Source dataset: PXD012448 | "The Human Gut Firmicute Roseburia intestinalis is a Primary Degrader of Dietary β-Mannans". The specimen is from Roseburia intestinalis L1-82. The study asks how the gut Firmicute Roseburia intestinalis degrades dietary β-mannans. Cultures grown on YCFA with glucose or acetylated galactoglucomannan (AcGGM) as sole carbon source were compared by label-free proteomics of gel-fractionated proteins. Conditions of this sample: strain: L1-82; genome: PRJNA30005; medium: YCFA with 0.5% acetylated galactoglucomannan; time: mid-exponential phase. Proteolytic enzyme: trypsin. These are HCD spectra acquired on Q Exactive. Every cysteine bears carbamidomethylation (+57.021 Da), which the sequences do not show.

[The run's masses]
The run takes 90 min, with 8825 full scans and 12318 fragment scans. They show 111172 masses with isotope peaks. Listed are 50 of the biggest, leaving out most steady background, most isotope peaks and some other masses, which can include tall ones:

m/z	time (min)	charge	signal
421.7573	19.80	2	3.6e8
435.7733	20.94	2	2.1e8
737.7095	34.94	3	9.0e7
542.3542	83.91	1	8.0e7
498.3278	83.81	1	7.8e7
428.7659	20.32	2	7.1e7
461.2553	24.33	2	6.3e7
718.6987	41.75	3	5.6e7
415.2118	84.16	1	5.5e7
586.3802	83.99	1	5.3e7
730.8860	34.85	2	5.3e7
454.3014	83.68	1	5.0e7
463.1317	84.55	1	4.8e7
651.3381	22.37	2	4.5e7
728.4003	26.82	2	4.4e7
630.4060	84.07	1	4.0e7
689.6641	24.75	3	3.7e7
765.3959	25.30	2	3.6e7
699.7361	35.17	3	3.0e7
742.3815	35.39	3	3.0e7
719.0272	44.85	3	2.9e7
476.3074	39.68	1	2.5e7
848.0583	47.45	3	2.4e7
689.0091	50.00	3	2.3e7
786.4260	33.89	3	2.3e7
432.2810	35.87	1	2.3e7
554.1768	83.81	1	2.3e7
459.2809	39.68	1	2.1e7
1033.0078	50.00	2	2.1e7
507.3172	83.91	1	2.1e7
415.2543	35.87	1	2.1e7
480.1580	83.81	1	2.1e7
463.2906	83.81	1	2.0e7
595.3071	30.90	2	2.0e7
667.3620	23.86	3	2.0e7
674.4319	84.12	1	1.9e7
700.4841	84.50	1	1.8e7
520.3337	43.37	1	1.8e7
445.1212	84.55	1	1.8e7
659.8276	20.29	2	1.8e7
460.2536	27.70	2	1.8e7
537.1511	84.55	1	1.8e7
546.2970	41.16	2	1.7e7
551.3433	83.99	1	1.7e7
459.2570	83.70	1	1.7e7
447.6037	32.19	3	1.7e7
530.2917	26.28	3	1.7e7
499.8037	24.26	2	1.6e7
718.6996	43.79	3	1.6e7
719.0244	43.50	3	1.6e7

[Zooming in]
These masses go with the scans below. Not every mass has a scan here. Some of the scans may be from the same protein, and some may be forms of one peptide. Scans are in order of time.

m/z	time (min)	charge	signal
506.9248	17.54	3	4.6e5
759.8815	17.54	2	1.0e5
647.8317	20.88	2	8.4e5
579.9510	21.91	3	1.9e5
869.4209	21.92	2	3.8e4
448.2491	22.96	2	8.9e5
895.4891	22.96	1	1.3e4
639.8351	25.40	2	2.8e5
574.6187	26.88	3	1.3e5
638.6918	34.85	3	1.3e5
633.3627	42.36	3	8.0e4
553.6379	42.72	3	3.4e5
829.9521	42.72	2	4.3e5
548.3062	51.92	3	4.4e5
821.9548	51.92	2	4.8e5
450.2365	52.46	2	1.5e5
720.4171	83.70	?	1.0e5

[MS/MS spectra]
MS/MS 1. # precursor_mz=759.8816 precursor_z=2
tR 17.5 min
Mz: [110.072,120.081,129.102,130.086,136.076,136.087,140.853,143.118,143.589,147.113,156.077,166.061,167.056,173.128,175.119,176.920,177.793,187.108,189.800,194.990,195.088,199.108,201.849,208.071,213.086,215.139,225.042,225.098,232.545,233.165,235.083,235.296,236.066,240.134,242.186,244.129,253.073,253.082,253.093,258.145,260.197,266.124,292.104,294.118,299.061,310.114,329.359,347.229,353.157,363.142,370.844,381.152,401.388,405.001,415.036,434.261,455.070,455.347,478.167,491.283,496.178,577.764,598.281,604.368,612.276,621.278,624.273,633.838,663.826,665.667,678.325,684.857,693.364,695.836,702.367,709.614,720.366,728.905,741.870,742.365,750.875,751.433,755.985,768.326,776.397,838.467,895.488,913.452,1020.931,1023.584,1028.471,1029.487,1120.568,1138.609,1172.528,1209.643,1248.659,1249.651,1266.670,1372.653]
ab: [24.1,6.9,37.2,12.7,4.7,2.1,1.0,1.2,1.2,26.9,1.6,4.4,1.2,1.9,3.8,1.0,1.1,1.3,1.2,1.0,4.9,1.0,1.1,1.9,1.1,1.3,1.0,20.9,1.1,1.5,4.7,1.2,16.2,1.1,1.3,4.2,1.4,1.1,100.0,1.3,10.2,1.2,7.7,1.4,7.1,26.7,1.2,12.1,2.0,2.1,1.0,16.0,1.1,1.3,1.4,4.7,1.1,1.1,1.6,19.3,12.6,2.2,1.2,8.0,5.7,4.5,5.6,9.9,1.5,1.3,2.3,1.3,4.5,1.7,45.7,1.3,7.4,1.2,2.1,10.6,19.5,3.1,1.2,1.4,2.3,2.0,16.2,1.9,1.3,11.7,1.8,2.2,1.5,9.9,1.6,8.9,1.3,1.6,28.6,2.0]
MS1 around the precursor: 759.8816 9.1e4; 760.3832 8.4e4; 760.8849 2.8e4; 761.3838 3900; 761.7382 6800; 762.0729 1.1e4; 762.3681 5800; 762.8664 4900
Candidates, best first:
- DHGADKGSFLGSSLK, 99%
Peaks accounted for:
mz,ion
147.11,y1
260.20,y2
347.23,y3
434.26,y4
491.28,y5
604.37,y6
751.43,y7
838.47,y8
895.49,y9
1023.58,y10
1138.61,y11
1209.64,y12
1266.67,y13
633.84,y13++
702.37,y14++
253.09,b2
310.11,b3
381.15,b4
496.18,b5
624.27,b6
768.33,b8
1028.47,b10
1172.53,b12
1372.65,b14
129.10,y1-H2O
130.09,y1-NH3
242.19,y2-H2O
1248.66,y13-H2O
1249.65,y13-NH3
693.36,y14-H2O++
235.08,b2-H2O
292.10,b3-H2O
363.14,b4-H2O
478.17,b5-H2O
577.76,b12-H2O++
621.28,b13-H2O++
225.10,a2
353.16,a4
750.88,precursor-H2O++
195.09,int(HG)
240.13,int(LGS-H2O)
244.13,int(DK)
258.15,int(LGS)
266.12,int(HGA)
110.07,imm(H)
120.08,imm(F)

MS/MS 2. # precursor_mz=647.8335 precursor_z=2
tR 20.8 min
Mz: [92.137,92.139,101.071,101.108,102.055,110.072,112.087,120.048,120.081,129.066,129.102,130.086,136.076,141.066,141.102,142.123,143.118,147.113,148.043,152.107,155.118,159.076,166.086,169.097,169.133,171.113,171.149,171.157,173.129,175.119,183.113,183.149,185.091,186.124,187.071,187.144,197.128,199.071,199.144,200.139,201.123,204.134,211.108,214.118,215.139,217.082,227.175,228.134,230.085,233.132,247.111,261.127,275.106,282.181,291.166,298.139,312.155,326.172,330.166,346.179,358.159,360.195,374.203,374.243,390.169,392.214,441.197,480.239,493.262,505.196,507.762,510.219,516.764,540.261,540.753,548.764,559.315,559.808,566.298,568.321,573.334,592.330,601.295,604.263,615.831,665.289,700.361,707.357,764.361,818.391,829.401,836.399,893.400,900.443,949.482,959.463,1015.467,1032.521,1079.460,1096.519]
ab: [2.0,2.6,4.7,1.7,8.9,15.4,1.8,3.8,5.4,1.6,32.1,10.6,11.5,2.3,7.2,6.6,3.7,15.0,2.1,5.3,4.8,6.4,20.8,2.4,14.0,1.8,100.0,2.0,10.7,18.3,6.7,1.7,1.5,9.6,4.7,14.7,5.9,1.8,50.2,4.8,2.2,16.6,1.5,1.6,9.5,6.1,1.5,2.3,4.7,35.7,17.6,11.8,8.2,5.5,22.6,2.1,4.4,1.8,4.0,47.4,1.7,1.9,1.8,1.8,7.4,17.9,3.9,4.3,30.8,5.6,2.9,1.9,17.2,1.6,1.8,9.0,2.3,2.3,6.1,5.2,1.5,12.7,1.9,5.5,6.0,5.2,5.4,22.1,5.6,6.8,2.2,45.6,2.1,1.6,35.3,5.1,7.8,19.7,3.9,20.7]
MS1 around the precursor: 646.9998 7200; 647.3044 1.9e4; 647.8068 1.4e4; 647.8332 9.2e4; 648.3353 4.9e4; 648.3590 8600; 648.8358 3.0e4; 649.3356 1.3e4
Candidates, best first:
- VVM[Oxidation]IEDVTTSGK, 99%
Peaks accounted for:
mz,ion
147.11,y1
204.13,y2
291.17,y3
392.21,y4
493.26,y5
592.33,y6
707.36,y7
836.40,y8
949.48,y9
1096.52,y10
548.76,y10++
199.14,b2
346.18,b3
129.10,y1-H2O
130.09,y1-NH3
186.12,y2-H2O
374.20,y4-H2O
818.39,y8-H2O
1032.52,y10-CH4SO
516.76,y10-CH4SO++
282.18,b3-CH4SO
171.15,a2
615.83,precursor-CH4SO++
173.13,int(VT-CO)
183.11,int(VT-H2O)
201.12,int(VT)
233.13,int(M[Oxidation]I-CO)
247.11,int(VM[Oxidation])
261.13,int(M[Oxidation]I)
358.16,int(IED)
360.20,int(VM[Oxidation]I)
390.17,int(M[Oxidation]IE)
505.20,int(M[Oxidation]IED)
101.11,imm(K)
102.06,imm(E)

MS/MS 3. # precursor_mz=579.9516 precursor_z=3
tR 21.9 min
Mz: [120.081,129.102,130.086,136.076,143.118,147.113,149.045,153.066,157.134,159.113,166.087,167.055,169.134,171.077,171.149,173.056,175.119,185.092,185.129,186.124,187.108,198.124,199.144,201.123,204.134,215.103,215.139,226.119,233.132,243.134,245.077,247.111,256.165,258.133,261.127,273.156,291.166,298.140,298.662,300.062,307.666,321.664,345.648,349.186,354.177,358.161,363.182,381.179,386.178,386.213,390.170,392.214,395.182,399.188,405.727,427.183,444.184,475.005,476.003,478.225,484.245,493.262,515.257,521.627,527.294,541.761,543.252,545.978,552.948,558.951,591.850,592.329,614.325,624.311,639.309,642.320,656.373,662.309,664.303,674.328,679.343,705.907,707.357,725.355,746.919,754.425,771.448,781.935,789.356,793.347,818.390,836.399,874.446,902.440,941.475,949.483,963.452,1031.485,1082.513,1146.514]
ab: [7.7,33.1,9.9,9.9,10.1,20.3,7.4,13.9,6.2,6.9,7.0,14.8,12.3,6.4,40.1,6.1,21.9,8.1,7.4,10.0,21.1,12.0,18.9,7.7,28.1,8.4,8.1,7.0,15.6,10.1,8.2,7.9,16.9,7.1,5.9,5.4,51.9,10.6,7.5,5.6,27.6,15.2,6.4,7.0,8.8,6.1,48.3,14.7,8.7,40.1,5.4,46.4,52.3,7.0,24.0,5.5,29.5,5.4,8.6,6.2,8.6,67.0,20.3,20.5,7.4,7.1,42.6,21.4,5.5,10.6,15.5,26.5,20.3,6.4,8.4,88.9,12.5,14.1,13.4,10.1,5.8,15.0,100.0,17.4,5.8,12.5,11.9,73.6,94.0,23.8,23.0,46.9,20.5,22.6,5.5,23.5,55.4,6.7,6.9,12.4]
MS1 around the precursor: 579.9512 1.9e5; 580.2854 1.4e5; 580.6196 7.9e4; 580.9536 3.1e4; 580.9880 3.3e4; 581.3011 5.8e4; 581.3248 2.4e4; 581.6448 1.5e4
Against scan 2, this peptide measures about 443.18 Da heavier. Shared peaks include that scan's y2, y3, y4, y5, y6, y7, y8 and y9. Moved by the same mass: scan 2's b2 to 642.32 (b6 here), b3 to 789.36 (b7 here).
Candidates, best first:
- DGDRVVM[Oxidation]IEDVTTSGK, 99%
Peaks accounted for:
mz,ion
147.11,y1
204.13,y2
291.17,y3
392.21,y4
493.26,y5
592.33,y6
707.36,y7
836.40,y8
949.48,y9
173.06,b2
444.18,b4
543.25,b5
642.32,b6
321.66,b6++
789.36,b7
395.18,b7++
902.44,b8
1031.49,b9
1146.51,b10
129.10,y1-H2O
130.09,y1-NH3
186.12,y2-H2O
187.11,y2-NH3
273.16,y3-H2O
818.39,y8-H2O
624.31,b6-H2O
725.36,b7-CH4SO
386.18,b7-H2O++
1082.51,b10-CH4SO
515.26,a5
614.33,a6
874.45,a8
171.15,int(VV-CO)
199.14,int(VV)
201.12,int(VT)
215.10,int(DV)
215.14,int(IE-CO)
233.13,int(M[Oxidation]I-CO)
243.13,int(IE)
245.08,int(ED)
247.11,int(VM[Oxidation])
261.13,int(M[Oxidation]I)
358.16,int(IED)
390.17,int(M[Oxidation]IE)

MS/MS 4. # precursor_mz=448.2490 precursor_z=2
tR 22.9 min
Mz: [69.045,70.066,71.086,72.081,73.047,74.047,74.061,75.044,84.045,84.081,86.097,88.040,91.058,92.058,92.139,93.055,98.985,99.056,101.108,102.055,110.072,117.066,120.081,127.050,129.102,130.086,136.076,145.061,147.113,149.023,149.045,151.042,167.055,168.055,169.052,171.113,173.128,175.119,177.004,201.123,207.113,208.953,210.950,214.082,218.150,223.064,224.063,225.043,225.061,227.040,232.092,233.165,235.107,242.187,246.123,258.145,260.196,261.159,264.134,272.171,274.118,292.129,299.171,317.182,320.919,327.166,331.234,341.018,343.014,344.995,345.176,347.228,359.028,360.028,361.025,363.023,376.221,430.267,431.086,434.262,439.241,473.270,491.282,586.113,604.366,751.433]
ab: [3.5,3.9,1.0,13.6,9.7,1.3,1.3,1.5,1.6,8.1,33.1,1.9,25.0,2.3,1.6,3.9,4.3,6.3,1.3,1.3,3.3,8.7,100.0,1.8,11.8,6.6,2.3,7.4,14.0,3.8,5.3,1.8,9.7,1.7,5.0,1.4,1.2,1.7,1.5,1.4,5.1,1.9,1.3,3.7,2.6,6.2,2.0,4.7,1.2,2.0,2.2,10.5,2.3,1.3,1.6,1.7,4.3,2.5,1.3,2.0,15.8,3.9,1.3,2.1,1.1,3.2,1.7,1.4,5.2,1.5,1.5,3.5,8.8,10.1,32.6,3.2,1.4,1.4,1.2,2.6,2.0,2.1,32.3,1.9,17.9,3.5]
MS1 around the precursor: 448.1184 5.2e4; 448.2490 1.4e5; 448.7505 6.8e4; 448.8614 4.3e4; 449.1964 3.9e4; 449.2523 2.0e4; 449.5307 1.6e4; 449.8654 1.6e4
Against scan 1, the neutral mass is about 623.27 Da lighter. Recurring here: scan 1's y1, y2, y3, y4, y5, y6 and y7. Moved by the same mass: scan 1's b8 to 145.06 (b2 here).
Candidates, best first:
- GSFLGSSLK, 99%
Peaks accounted for:
mz,ion
147.11,y1
260.20,y2
347.23,y3
434.26,y4
491.28,y5
604.37,y6
751.43,y7
376.22,y7++
145.06,b2
292.13,b3
129.10,y1-H2O
130.09,y1-NH3
242.19,y2-H2O
473.27,y5-H2O
127.05,b2-H2O
274.12,b3-H2O
117.07,a2
264.13,a3
439.24,precursor-H2O++
171.11,int(LG)
173.13,int(SL-CO)
201.12,int(SL)
207.11,int(SF-CO)
214.08,int(GSS-H2O)
232.09,int(GSS)
233.17,int(FL-CO)
235.11,int(SF)
258.15,int(LGS)
261.16,int(FL)
345.18,int(LGSS)
84.08,imm(K-NH3)
86.10,imm(L/I)
101.11,imm(K)
120.08,imm(F)

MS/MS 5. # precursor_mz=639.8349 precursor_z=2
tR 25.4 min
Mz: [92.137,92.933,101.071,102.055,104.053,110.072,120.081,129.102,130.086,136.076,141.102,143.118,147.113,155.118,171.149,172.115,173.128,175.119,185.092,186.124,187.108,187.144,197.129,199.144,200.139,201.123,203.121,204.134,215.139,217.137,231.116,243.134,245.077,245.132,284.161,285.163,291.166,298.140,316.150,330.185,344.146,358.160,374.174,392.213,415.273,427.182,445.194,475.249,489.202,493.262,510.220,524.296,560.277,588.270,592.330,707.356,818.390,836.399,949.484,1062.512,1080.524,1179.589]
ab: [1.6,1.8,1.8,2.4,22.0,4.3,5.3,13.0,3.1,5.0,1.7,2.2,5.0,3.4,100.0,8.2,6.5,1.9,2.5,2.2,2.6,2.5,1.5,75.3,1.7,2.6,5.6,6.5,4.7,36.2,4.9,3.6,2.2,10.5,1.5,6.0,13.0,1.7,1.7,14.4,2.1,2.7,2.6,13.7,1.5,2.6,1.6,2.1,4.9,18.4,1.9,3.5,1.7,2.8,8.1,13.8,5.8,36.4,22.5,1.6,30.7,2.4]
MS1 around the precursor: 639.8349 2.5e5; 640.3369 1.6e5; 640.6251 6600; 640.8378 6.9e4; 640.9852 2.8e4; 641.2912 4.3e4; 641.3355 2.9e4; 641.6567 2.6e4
Relative to scan 2, the neutral mass is about 16.00 Da lighter. Recurring here: scan 2's y2, y3, y4, y5, y6, y7, y8 and y9. Shifted by that mass: that scan's b3 to 330.19, y10 to 1080.52.
Candidates, best first:
- VVMIEDVTTSGK, 99%
Peaks accounted for:
mz,ion
147.11,y1
204.13,y2
291.17,y3
392.21,y4
493.26,y5
592.33,y6
707.36,y7
836.40,y8
949.48,y9
475.25,y9++
1080.52,y10
1179.59,y11
199.14,b2
330.19,b3
129.10,y1-H2O
130.09,y1-NH3
186.12,y2-H2O
187.11,y2-NH3
818.39,y8-H2O
1062.51,y10-H2O
171.15,a2
173.13,int(VT-CO)
201.12,int(VT)
203.12,int(VM-CO)
215.14,int(IE-CO)
217.14,int(MI-CO)
231.12,int(VM)
243.13,int(IE)
245.08,int(ED)
245.13,int(MI)
298.14,int(DVT-H2O)
316.15,int(DVT)
344.15,int(EDV)
358.16,int(IED)
374.17,int(MIE)
445.19,int(EDVT)
489.20,int(MIED)
102.06,imm(E)
104.05,imm(M)

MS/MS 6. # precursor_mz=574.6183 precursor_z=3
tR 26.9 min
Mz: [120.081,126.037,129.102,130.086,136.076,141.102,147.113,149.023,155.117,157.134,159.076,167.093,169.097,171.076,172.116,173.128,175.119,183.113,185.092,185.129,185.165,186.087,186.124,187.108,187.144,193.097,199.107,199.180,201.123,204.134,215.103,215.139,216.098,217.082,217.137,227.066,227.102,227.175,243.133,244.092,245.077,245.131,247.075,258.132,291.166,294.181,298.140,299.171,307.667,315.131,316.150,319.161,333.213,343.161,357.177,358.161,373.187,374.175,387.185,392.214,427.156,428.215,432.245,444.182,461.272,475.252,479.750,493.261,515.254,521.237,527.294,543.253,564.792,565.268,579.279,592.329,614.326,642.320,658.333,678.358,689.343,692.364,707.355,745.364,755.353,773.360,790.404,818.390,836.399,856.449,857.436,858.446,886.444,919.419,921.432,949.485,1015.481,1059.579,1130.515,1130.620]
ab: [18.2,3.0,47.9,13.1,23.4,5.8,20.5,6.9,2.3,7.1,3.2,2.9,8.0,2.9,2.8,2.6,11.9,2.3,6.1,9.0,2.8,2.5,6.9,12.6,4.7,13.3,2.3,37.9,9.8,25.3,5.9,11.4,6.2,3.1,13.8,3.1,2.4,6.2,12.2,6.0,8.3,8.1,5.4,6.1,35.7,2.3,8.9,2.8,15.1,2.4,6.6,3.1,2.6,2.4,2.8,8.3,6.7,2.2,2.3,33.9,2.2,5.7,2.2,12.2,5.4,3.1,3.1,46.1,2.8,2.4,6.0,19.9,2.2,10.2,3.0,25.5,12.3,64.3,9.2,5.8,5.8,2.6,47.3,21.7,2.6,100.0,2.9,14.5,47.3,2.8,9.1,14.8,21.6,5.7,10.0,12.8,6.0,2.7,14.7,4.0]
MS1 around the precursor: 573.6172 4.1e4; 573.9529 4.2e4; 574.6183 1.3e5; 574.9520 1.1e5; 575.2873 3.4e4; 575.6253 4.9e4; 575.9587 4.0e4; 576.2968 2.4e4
Relative to scan 3, this peptide measures about 16.00 Da lighter. Recurring here: that scan's y2, y3, y4, y5, y6, y7, y8 and y9. Moved by the same mass, divided by the ion's charge: that scan's b7 to 773.36, b7++ to 387.19, b8 to 886.44, b9 to 1015.48, b10 to 1130.52.
Candidates, best first:
- DGDRVVMIEDVTTSGK, 99%
Peaks accounted for:
mz,ion
147.11,y1
204.13,y2
291.17,y3
392.21,y4
493.26,y5
592.33,y6
707.36,y7
836.40,y8
949.49,y9
444.18,b4
543.25,b5
642.32,b6
773.36,b7
387.19,b7++
886.44,b8
1015.48,b9
1130.52,b10
129.10,y1-H2O
130.09,y1-NH3
186.12,y2-H2O
187.11,y2-NH3
689.34,y7-H2O
818.39,y8-H2O
427.16,b4-NH3
755.35,b7-H2O
515.25,a5
614.33,a6
745.36,a7
858.45,a8
173.13,int(VT-CO)
183.11,int(VT-H2O)
201.12,int(VT)
215.10,int(DV)
215.14,int(IE-CO)
217.08,int(ED-CO)
217.14,int(MI-CO)
227.07,int(ED-H2O)
243.13,int(IE)
245.08,int(ED)
245.13,int(MI)
298.14,int(DVT-H2O)
316.15,int(DVT)
358.16,int(IED)
374.18,int(MIE)
Likely interfering peptide: LANEIMDAANNTGASVK [z=3] - b2 185.13, b3 299.17, y3 333.21, b4 428.22, y5 461.27, y8 790.40

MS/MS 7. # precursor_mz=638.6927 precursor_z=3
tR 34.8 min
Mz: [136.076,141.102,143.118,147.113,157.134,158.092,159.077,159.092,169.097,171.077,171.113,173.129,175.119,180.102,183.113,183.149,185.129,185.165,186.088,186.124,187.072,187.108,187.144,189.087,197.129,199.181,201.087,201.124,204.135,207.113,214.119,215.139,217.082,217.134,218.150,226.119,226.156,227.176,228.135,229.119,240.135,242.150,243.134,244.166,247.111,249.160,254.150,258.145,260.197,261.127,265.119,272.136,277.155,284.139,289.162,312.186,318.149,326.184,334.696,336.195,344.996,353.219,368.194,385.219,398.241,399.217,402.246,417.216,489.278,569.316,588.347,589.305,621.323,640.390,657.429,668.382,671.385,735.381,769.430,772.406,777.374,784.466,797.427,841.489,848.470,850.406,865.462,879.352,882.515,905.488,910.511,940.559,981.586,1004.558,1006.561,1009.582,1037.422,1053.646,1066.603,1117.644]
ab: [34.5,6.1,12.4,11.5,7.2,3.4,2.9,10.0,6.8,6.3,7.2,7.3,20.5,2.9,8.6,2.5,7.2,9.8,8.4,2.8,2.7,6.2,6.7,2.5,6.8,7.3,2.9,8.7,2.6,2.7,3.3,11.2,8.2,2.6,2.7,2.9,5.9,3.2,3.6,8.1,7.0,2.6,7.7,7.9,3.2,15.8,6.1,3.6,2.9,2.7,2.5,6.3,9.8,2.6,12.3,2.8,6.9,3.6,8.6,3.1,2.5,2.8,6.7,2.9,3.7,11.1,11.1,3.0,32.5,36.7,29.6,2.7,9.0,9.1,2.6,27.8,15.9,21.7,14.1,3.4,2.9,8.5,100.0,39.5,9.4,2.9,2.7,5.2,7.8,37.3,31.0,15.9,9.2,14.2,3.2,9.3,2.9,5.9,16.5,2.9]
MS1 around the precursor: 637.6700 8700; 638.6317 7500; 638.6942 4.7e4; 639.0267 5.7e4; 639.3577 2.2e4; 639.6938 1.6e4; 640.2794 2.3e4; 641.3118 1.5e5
Candidates, best first:
- VRGAANVEIVGLM[Oxidation]VSLNR, 99%
Peaks accounted for:
mz,ion
175.12,y1
289.16,y2
402.25,y3
489.28,y4
588.35,y5
735.38,y6
368.19,y6++
848.47,y7
905.49,y8
1004.56,y9
1117.64,y10
569.32,b6
668.38,b7
334.70,b7++
797.43,b8
399.22,b8++
910.51,b9
1009.58,b10
1066.60,b11
158.09,y1-NH3
272.14,y2-NH3
385.22,y3-NH3
671.39,y6-CH4SO
336.20,y6-CH4SO++
784.47,y7-CH4SO
841.49,y8-CH4SO
940.56,y9-CH4SO
1053.65,y10-CH4SO
326.18,b7-NH3++
640.39,a7
769.43,a8
882.52,a9
981.59,a10
143.12,int(GL-CO)
169.10,int(VS-H2O)
171.11,int(GL)
173.13,int(SL-CO)
183.11,int(SL-H2O)
186.09,int(AN)
186.12,int(NV-CO)
187.11,int(VS)
201.12,int(SL)
214.12,int(NV)
215.14,int(EI-CO)
228.14,int(LN)
229.12,int(VE)
243.13,int(EI)
247.11,int(M[Oxidation]V)
261.13,int(LM[Oxidation])
318.15,int(GLM[Oxidation])
417.22,int(VGLM[Oxidation])

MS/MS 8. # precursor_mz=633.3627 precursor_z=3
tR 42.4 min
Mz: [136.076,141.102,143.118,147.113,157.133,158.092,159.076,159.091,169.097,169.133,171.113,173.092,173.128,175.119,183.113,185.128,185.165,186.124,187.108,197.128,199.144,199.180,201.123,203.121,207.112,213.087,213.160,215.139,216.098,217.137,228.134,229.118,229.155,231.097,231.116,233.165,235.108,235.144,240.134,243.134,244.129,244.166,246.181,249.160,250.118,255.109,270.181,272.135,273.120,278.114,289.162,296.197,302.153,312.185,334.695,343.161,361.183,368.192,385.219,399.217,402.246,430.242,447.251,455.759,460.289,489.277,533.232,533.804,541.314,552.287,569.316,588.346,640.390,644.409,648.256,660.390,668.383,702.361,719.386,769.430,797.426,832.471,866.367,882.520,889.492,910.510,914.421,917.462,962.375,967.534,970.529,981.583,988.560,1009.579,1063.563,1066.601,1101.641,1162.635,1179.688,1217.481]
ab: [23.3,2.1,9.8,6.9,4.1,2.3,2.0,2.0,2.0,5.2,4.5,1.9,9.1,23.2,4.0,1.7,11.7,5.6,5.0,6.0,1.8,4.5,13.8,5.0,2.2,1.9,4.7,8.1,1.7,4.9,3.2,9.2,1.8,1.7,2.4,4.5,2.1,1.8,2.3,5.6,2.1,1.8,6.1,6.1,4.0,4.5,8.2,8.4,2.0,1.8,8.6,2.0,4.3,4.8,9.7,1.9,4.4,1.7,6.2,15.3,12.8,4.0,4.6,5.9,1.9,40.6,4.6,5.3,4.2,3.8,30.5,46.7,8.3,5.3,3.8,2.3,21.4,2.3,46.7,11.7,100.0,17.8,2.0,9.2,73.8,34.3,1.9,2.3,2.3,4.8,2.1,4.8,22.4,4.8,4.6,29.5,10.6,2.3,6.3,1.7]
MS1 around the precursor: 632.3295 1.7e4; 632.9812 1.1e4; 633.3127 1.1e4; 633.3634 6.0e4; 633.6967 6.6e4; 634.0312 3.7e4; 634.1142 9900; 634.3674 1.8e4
Compared with scan 7, this peptide measures about 15.99 Da lighter. Shared peaks include scan 7's b9, b10, b11, y1, y2, y3, y4 and y5. Moved by the same mass: that scan's y6 to 719.39, y7 to 832.47, y8 to 889.49, y9 to 988.56, y10 to 1101.64.
Candidates, best first:
- VRGAANVEIVGLMVSLNR, 99%
Peaks accounted for:
mz,ion
175.12,y1
289.16,y2
402.25,y3
489.28,y4
588.35,y5
719.39,y6
832.47,y7
889.49,y8
988.56,y9
1101.64,y10
569.32,b6
668.38,b7
334.70,b7++
797.43,b8
399.22,b8++
910.51,b9
455.76,b9++
1009.58,b10
1066.60,b11
533.80,b11++
1179.69,b12
158.09,y1-NH3
272.14,y2-NH3
385.22,y3-NH3
702.36,y6-NH3
552.29,b6-NH3
640.39,a7
769.43,a8
882.52,a9
981.58,a10
143.12,int(GL-CO)
169.10,int(VS-H2O)
171.11,int(GL)
173.13,int(SL-CO)
183.11,int(SL-H2O)
185.17,int(IV-CO)
187.11,int(VS)
201.12,int(SL)
203.12,int(MV-CO)
213.16,int(IV)
215.14,int(EI-CO)
228.13,int(LN)
229.12,int(VE)
231.12,int(MV)
243.13,int(EI)
270.18,int(IVG)
302.15,int(GLM)
343.16,int(NVE)
Likely interfering peptide: VVYENAAIGIAFDGDADR [z=3] - b2 199.14, y3 361.18, y5 533.23, y6 648.26, y8 866.37

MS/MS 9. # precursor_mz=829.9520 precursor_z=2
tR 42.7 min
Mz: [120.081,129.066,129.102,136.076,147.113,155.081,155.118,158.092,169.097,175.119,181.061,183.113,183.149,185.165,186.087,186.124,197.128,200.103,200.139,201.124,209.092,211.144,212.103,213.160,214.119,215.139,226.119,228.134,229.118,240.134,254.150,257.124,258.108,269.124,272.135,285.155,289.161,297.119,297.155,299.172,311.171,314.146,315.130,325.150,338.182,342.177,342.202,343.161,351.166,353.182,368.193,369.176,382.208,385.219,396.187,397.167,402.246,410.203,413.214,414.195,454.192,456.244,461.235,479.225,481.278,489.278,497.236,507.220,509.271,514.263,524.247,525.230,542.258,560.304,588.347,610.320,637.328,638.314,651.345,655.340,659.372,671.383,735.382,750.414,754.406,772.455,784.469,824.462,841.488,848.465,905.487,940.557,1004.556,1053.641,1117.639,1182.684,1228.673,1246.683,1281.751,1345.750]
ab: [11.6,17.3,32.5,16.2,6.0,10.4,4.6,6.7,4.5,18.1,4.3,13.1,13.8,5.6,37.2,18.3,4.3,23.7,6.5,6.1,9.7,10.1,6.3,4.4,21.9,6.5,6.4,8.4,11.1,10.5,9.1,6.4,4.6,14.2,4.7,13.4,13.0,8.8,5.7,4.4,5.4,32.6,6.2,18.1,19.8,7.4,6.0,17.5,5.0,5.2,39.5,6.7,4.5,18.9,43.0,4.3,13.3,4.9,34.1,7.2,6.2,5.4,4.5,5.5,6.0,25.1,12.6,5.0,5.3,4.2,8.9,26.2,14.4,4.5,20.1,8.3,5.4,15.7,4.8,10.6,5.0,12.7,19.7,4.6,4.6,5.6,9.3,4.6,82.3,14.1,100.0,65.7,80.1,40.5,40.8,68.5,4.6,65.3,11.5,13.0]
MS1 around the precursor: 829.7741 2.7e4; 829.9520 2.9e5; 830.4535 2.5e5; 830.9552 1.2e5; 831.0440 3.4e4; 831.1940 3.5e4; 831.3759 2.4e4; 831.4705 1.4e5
Against scan 7, this peptide measures about 255.17 Da lighter. The peaks in common include that scan's y3, y4, y5, y6, y7, y8, y9 and y10. Moved by the same mass: scan 7's b6 to 314.15 (b4 here), b7 to 413.21 (b5 here), b8 to 542.26 (b6 here), b9 to 655.34 (b7 here), b10 to 754.41 (b8 here).
Candidates, best first:
- GAANVEIVGLM[Oxidation]VSLNR, 99%
Peaks accounted for:
mz,ion
175.12,y1
289.16,y2
402.25,y3
489.28,y4
588.35,y5
735.38,y6
848.47,y7
905.49,y8
1004.56,y9
1117.64,y10
1246.68,y11
1345.75,y12
129.07,b2
200.10,b3
314.15,b4
413.21,b5
542.26,b6
655.34,b7
754.41,b8
158.09,y1-NH3
272.14,y2-NH3
385.22,y3-NH3
671.38,y6-CH4SO
784.47,y7-CH4SO
841.49,y8-CH4SO
940.56,y9-CH4SO
1053.64,y10-CH4SO
1182.68,y11-CH4SO
1228.67,y11-H2O
1281.75,y12-CH4SO
297.12,b4-NH3
396.19,b5-NH3
524.25,b6-H2O
525.23,b6-NH3
637.33,b7-H2O
638.31,b7-NH3
514.26,a6
183.11,int(SL-H2O)
185.17,int(IV-CO)
186.09,int(AN)
186.12,int(NV-CO)
200.14,int(LN-CO)
201.12,int(SL)
213.16,int(IV)
214.12,int(NV)
228.13,int(LN)
229.12,int(VE)
257.12,int(AAN)
285.16,int(ANV)
325.15,int(NVE-H2O)
342.20,int(VEI)
343.16,int(NVE)
456.24,int(NVEI)

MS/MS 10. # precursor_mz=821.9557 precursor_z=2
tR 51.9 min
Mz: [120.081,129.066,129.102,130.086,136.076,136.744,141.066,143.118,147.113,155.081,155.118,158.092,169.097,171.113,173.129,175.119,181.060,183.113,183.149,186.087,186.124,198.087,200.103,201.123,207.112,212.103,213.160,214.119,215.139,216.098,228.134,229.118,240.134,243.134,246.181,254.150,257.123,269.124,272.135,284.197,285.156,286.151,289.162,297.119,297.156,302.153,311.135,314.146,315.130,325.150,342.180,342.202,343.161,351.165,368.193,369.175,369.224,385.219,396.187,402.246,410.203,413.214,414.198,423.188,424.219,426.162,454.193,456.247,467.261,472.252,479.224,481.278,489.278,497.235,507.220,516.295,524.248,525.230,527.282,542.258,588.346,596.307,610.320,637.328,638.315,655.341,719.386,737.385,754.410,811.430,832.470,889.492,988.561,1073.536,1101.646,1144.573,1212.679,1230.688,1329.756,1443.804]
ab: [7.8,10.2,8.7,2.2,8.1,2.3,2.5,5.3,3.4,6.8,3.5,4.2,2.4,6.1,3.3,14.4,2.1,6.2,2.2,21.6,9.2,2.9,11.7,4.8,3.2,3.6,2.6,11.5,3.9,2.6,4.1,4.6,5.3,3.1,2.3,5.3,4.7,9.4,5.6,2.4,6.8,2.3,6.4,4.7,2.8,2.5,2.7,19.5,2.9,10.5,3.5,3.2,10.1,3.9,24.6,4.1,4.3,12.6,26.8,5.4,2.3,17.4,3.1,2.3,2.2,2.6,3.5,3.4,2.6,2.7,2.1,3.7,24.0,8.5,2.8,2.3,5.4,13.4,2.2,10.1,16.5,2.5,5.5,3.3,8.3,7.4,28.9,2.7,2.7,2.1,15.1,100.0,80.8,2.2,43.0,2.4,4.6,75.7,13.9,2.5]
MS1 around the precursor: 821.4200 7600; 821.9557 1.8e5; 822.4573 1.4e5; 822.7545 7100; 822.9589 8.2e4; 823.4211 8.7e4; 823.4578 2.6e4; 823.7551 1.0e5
Relative to scan 9, the neutral mass is about 15.99 Da lighter. The peaks in common include scan 9's b6, b7, b8, y1, y2, y3, y4 and y5. Shifted by that mass: scan 9's y6 to 719.39, y7 to 832.47, y8 to 889.49, y9 to 988.56, y10 to 1101.65.
Candidates, best first:
- GAANVEIVGLMVSLNR, 99%
Peaks accounted for:
mz,ion
175.12,y1
289.16,y2
402.25,y3
489.28,y4
588.35,y5
719.39,y6
832.47,y7
889.49,y8
988.56,y9
1101.65,y10
1230.69,y11
1329.76,y12
1443.80,y13
129.07,b2
200.10,b3
314.15,b4
413.21,b5
542.26,b6
655.34,b7
754.41,b8
811.43,b9
158.09,y1-NH3
272.14,y2-NH3
385.22,y3-NH3
472.25,y4-NH3
1212.68,y11-H2O
297.12,b4-NH3
396.19,b5-NH3
524.25,b6-H2O
525.23,b6-NH3
637.33,b7-H2O
638.32,b7-NH3
737.39,b8-NH3
286.15,a4
143.12,int(GL-CO)
171.11,int(GL)
173.13,int(SL-CO)
183.11,int(SL-H2O)
186.09,int(AN)
186.12,int(NV-CO)
201.12,int(SL)
213.16,int(IV)
214.12,int(NV)
215.14,int(EI-CO)
228.13,int(LN)
229.12,int(VE)
243.13,int(EI)
257.12,int(AAN)
285.16,int(ANV)
302.15,int(GLM)
325.15,int(NVE-H2O)
342.20,int(VEI)
343.16,int(NVE)
414.20,int(ANVE)
456.25,int(NVEI)

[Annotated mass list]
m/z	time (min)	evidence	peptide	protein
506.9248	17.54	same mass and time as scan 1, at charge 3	DHGADKGSFLGSSLK	pyrE
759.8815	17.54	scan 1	DHGADKGSFLGSSLK	pyrE
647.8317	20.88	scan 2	VVM[Oxidation]IEDVTTSGK	pyrE
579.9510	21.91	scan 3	DGDRVVM[Oxidation]IEDVTTSGK	pyrE
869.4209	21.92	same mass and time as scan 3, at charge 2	DGDRVVM[Oxidation]IEDVTTSGK	pyrE
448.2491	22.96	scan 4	GSFLGSSLK	pyrE
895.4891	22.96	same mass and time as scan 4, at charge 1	GSFLGSSLK	pyrE
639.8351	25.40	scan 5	VVMIEDVTTSGK	pyrE
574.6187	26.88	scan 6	DGDRVVMIEDVTTSGK	pyrE
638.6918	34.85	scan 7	VRGAANVEIVGLM[Oxidation]VSLNR	pyrE
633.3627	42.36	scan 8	VRGAANVEIVGLMVSLNR	pyrE
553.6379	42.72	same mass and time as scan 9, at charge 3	GAANVEIVGLM[Oxidation]VSLNR	pyrE
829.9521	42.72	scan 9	GAANVEIVGLM[Oxidation]VSLNR	pyrE
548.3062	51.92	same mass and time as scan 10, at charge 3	GAANVEIVGLMVSLNR	pyrE
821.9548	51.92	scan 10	GAANVEIVGLMVSLNR	pyrE
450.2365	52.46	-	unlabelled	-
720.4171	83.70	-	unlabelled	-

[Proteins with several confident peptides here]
- Scans 1, 2, 3, 4, 5, 6, 7, 8, 9 and 10: 6 peptides of Orotate phosphoribosyltransferase (pyrE, C7G737). These scans cover residues 141-171 and 180-197 of its 262 residues.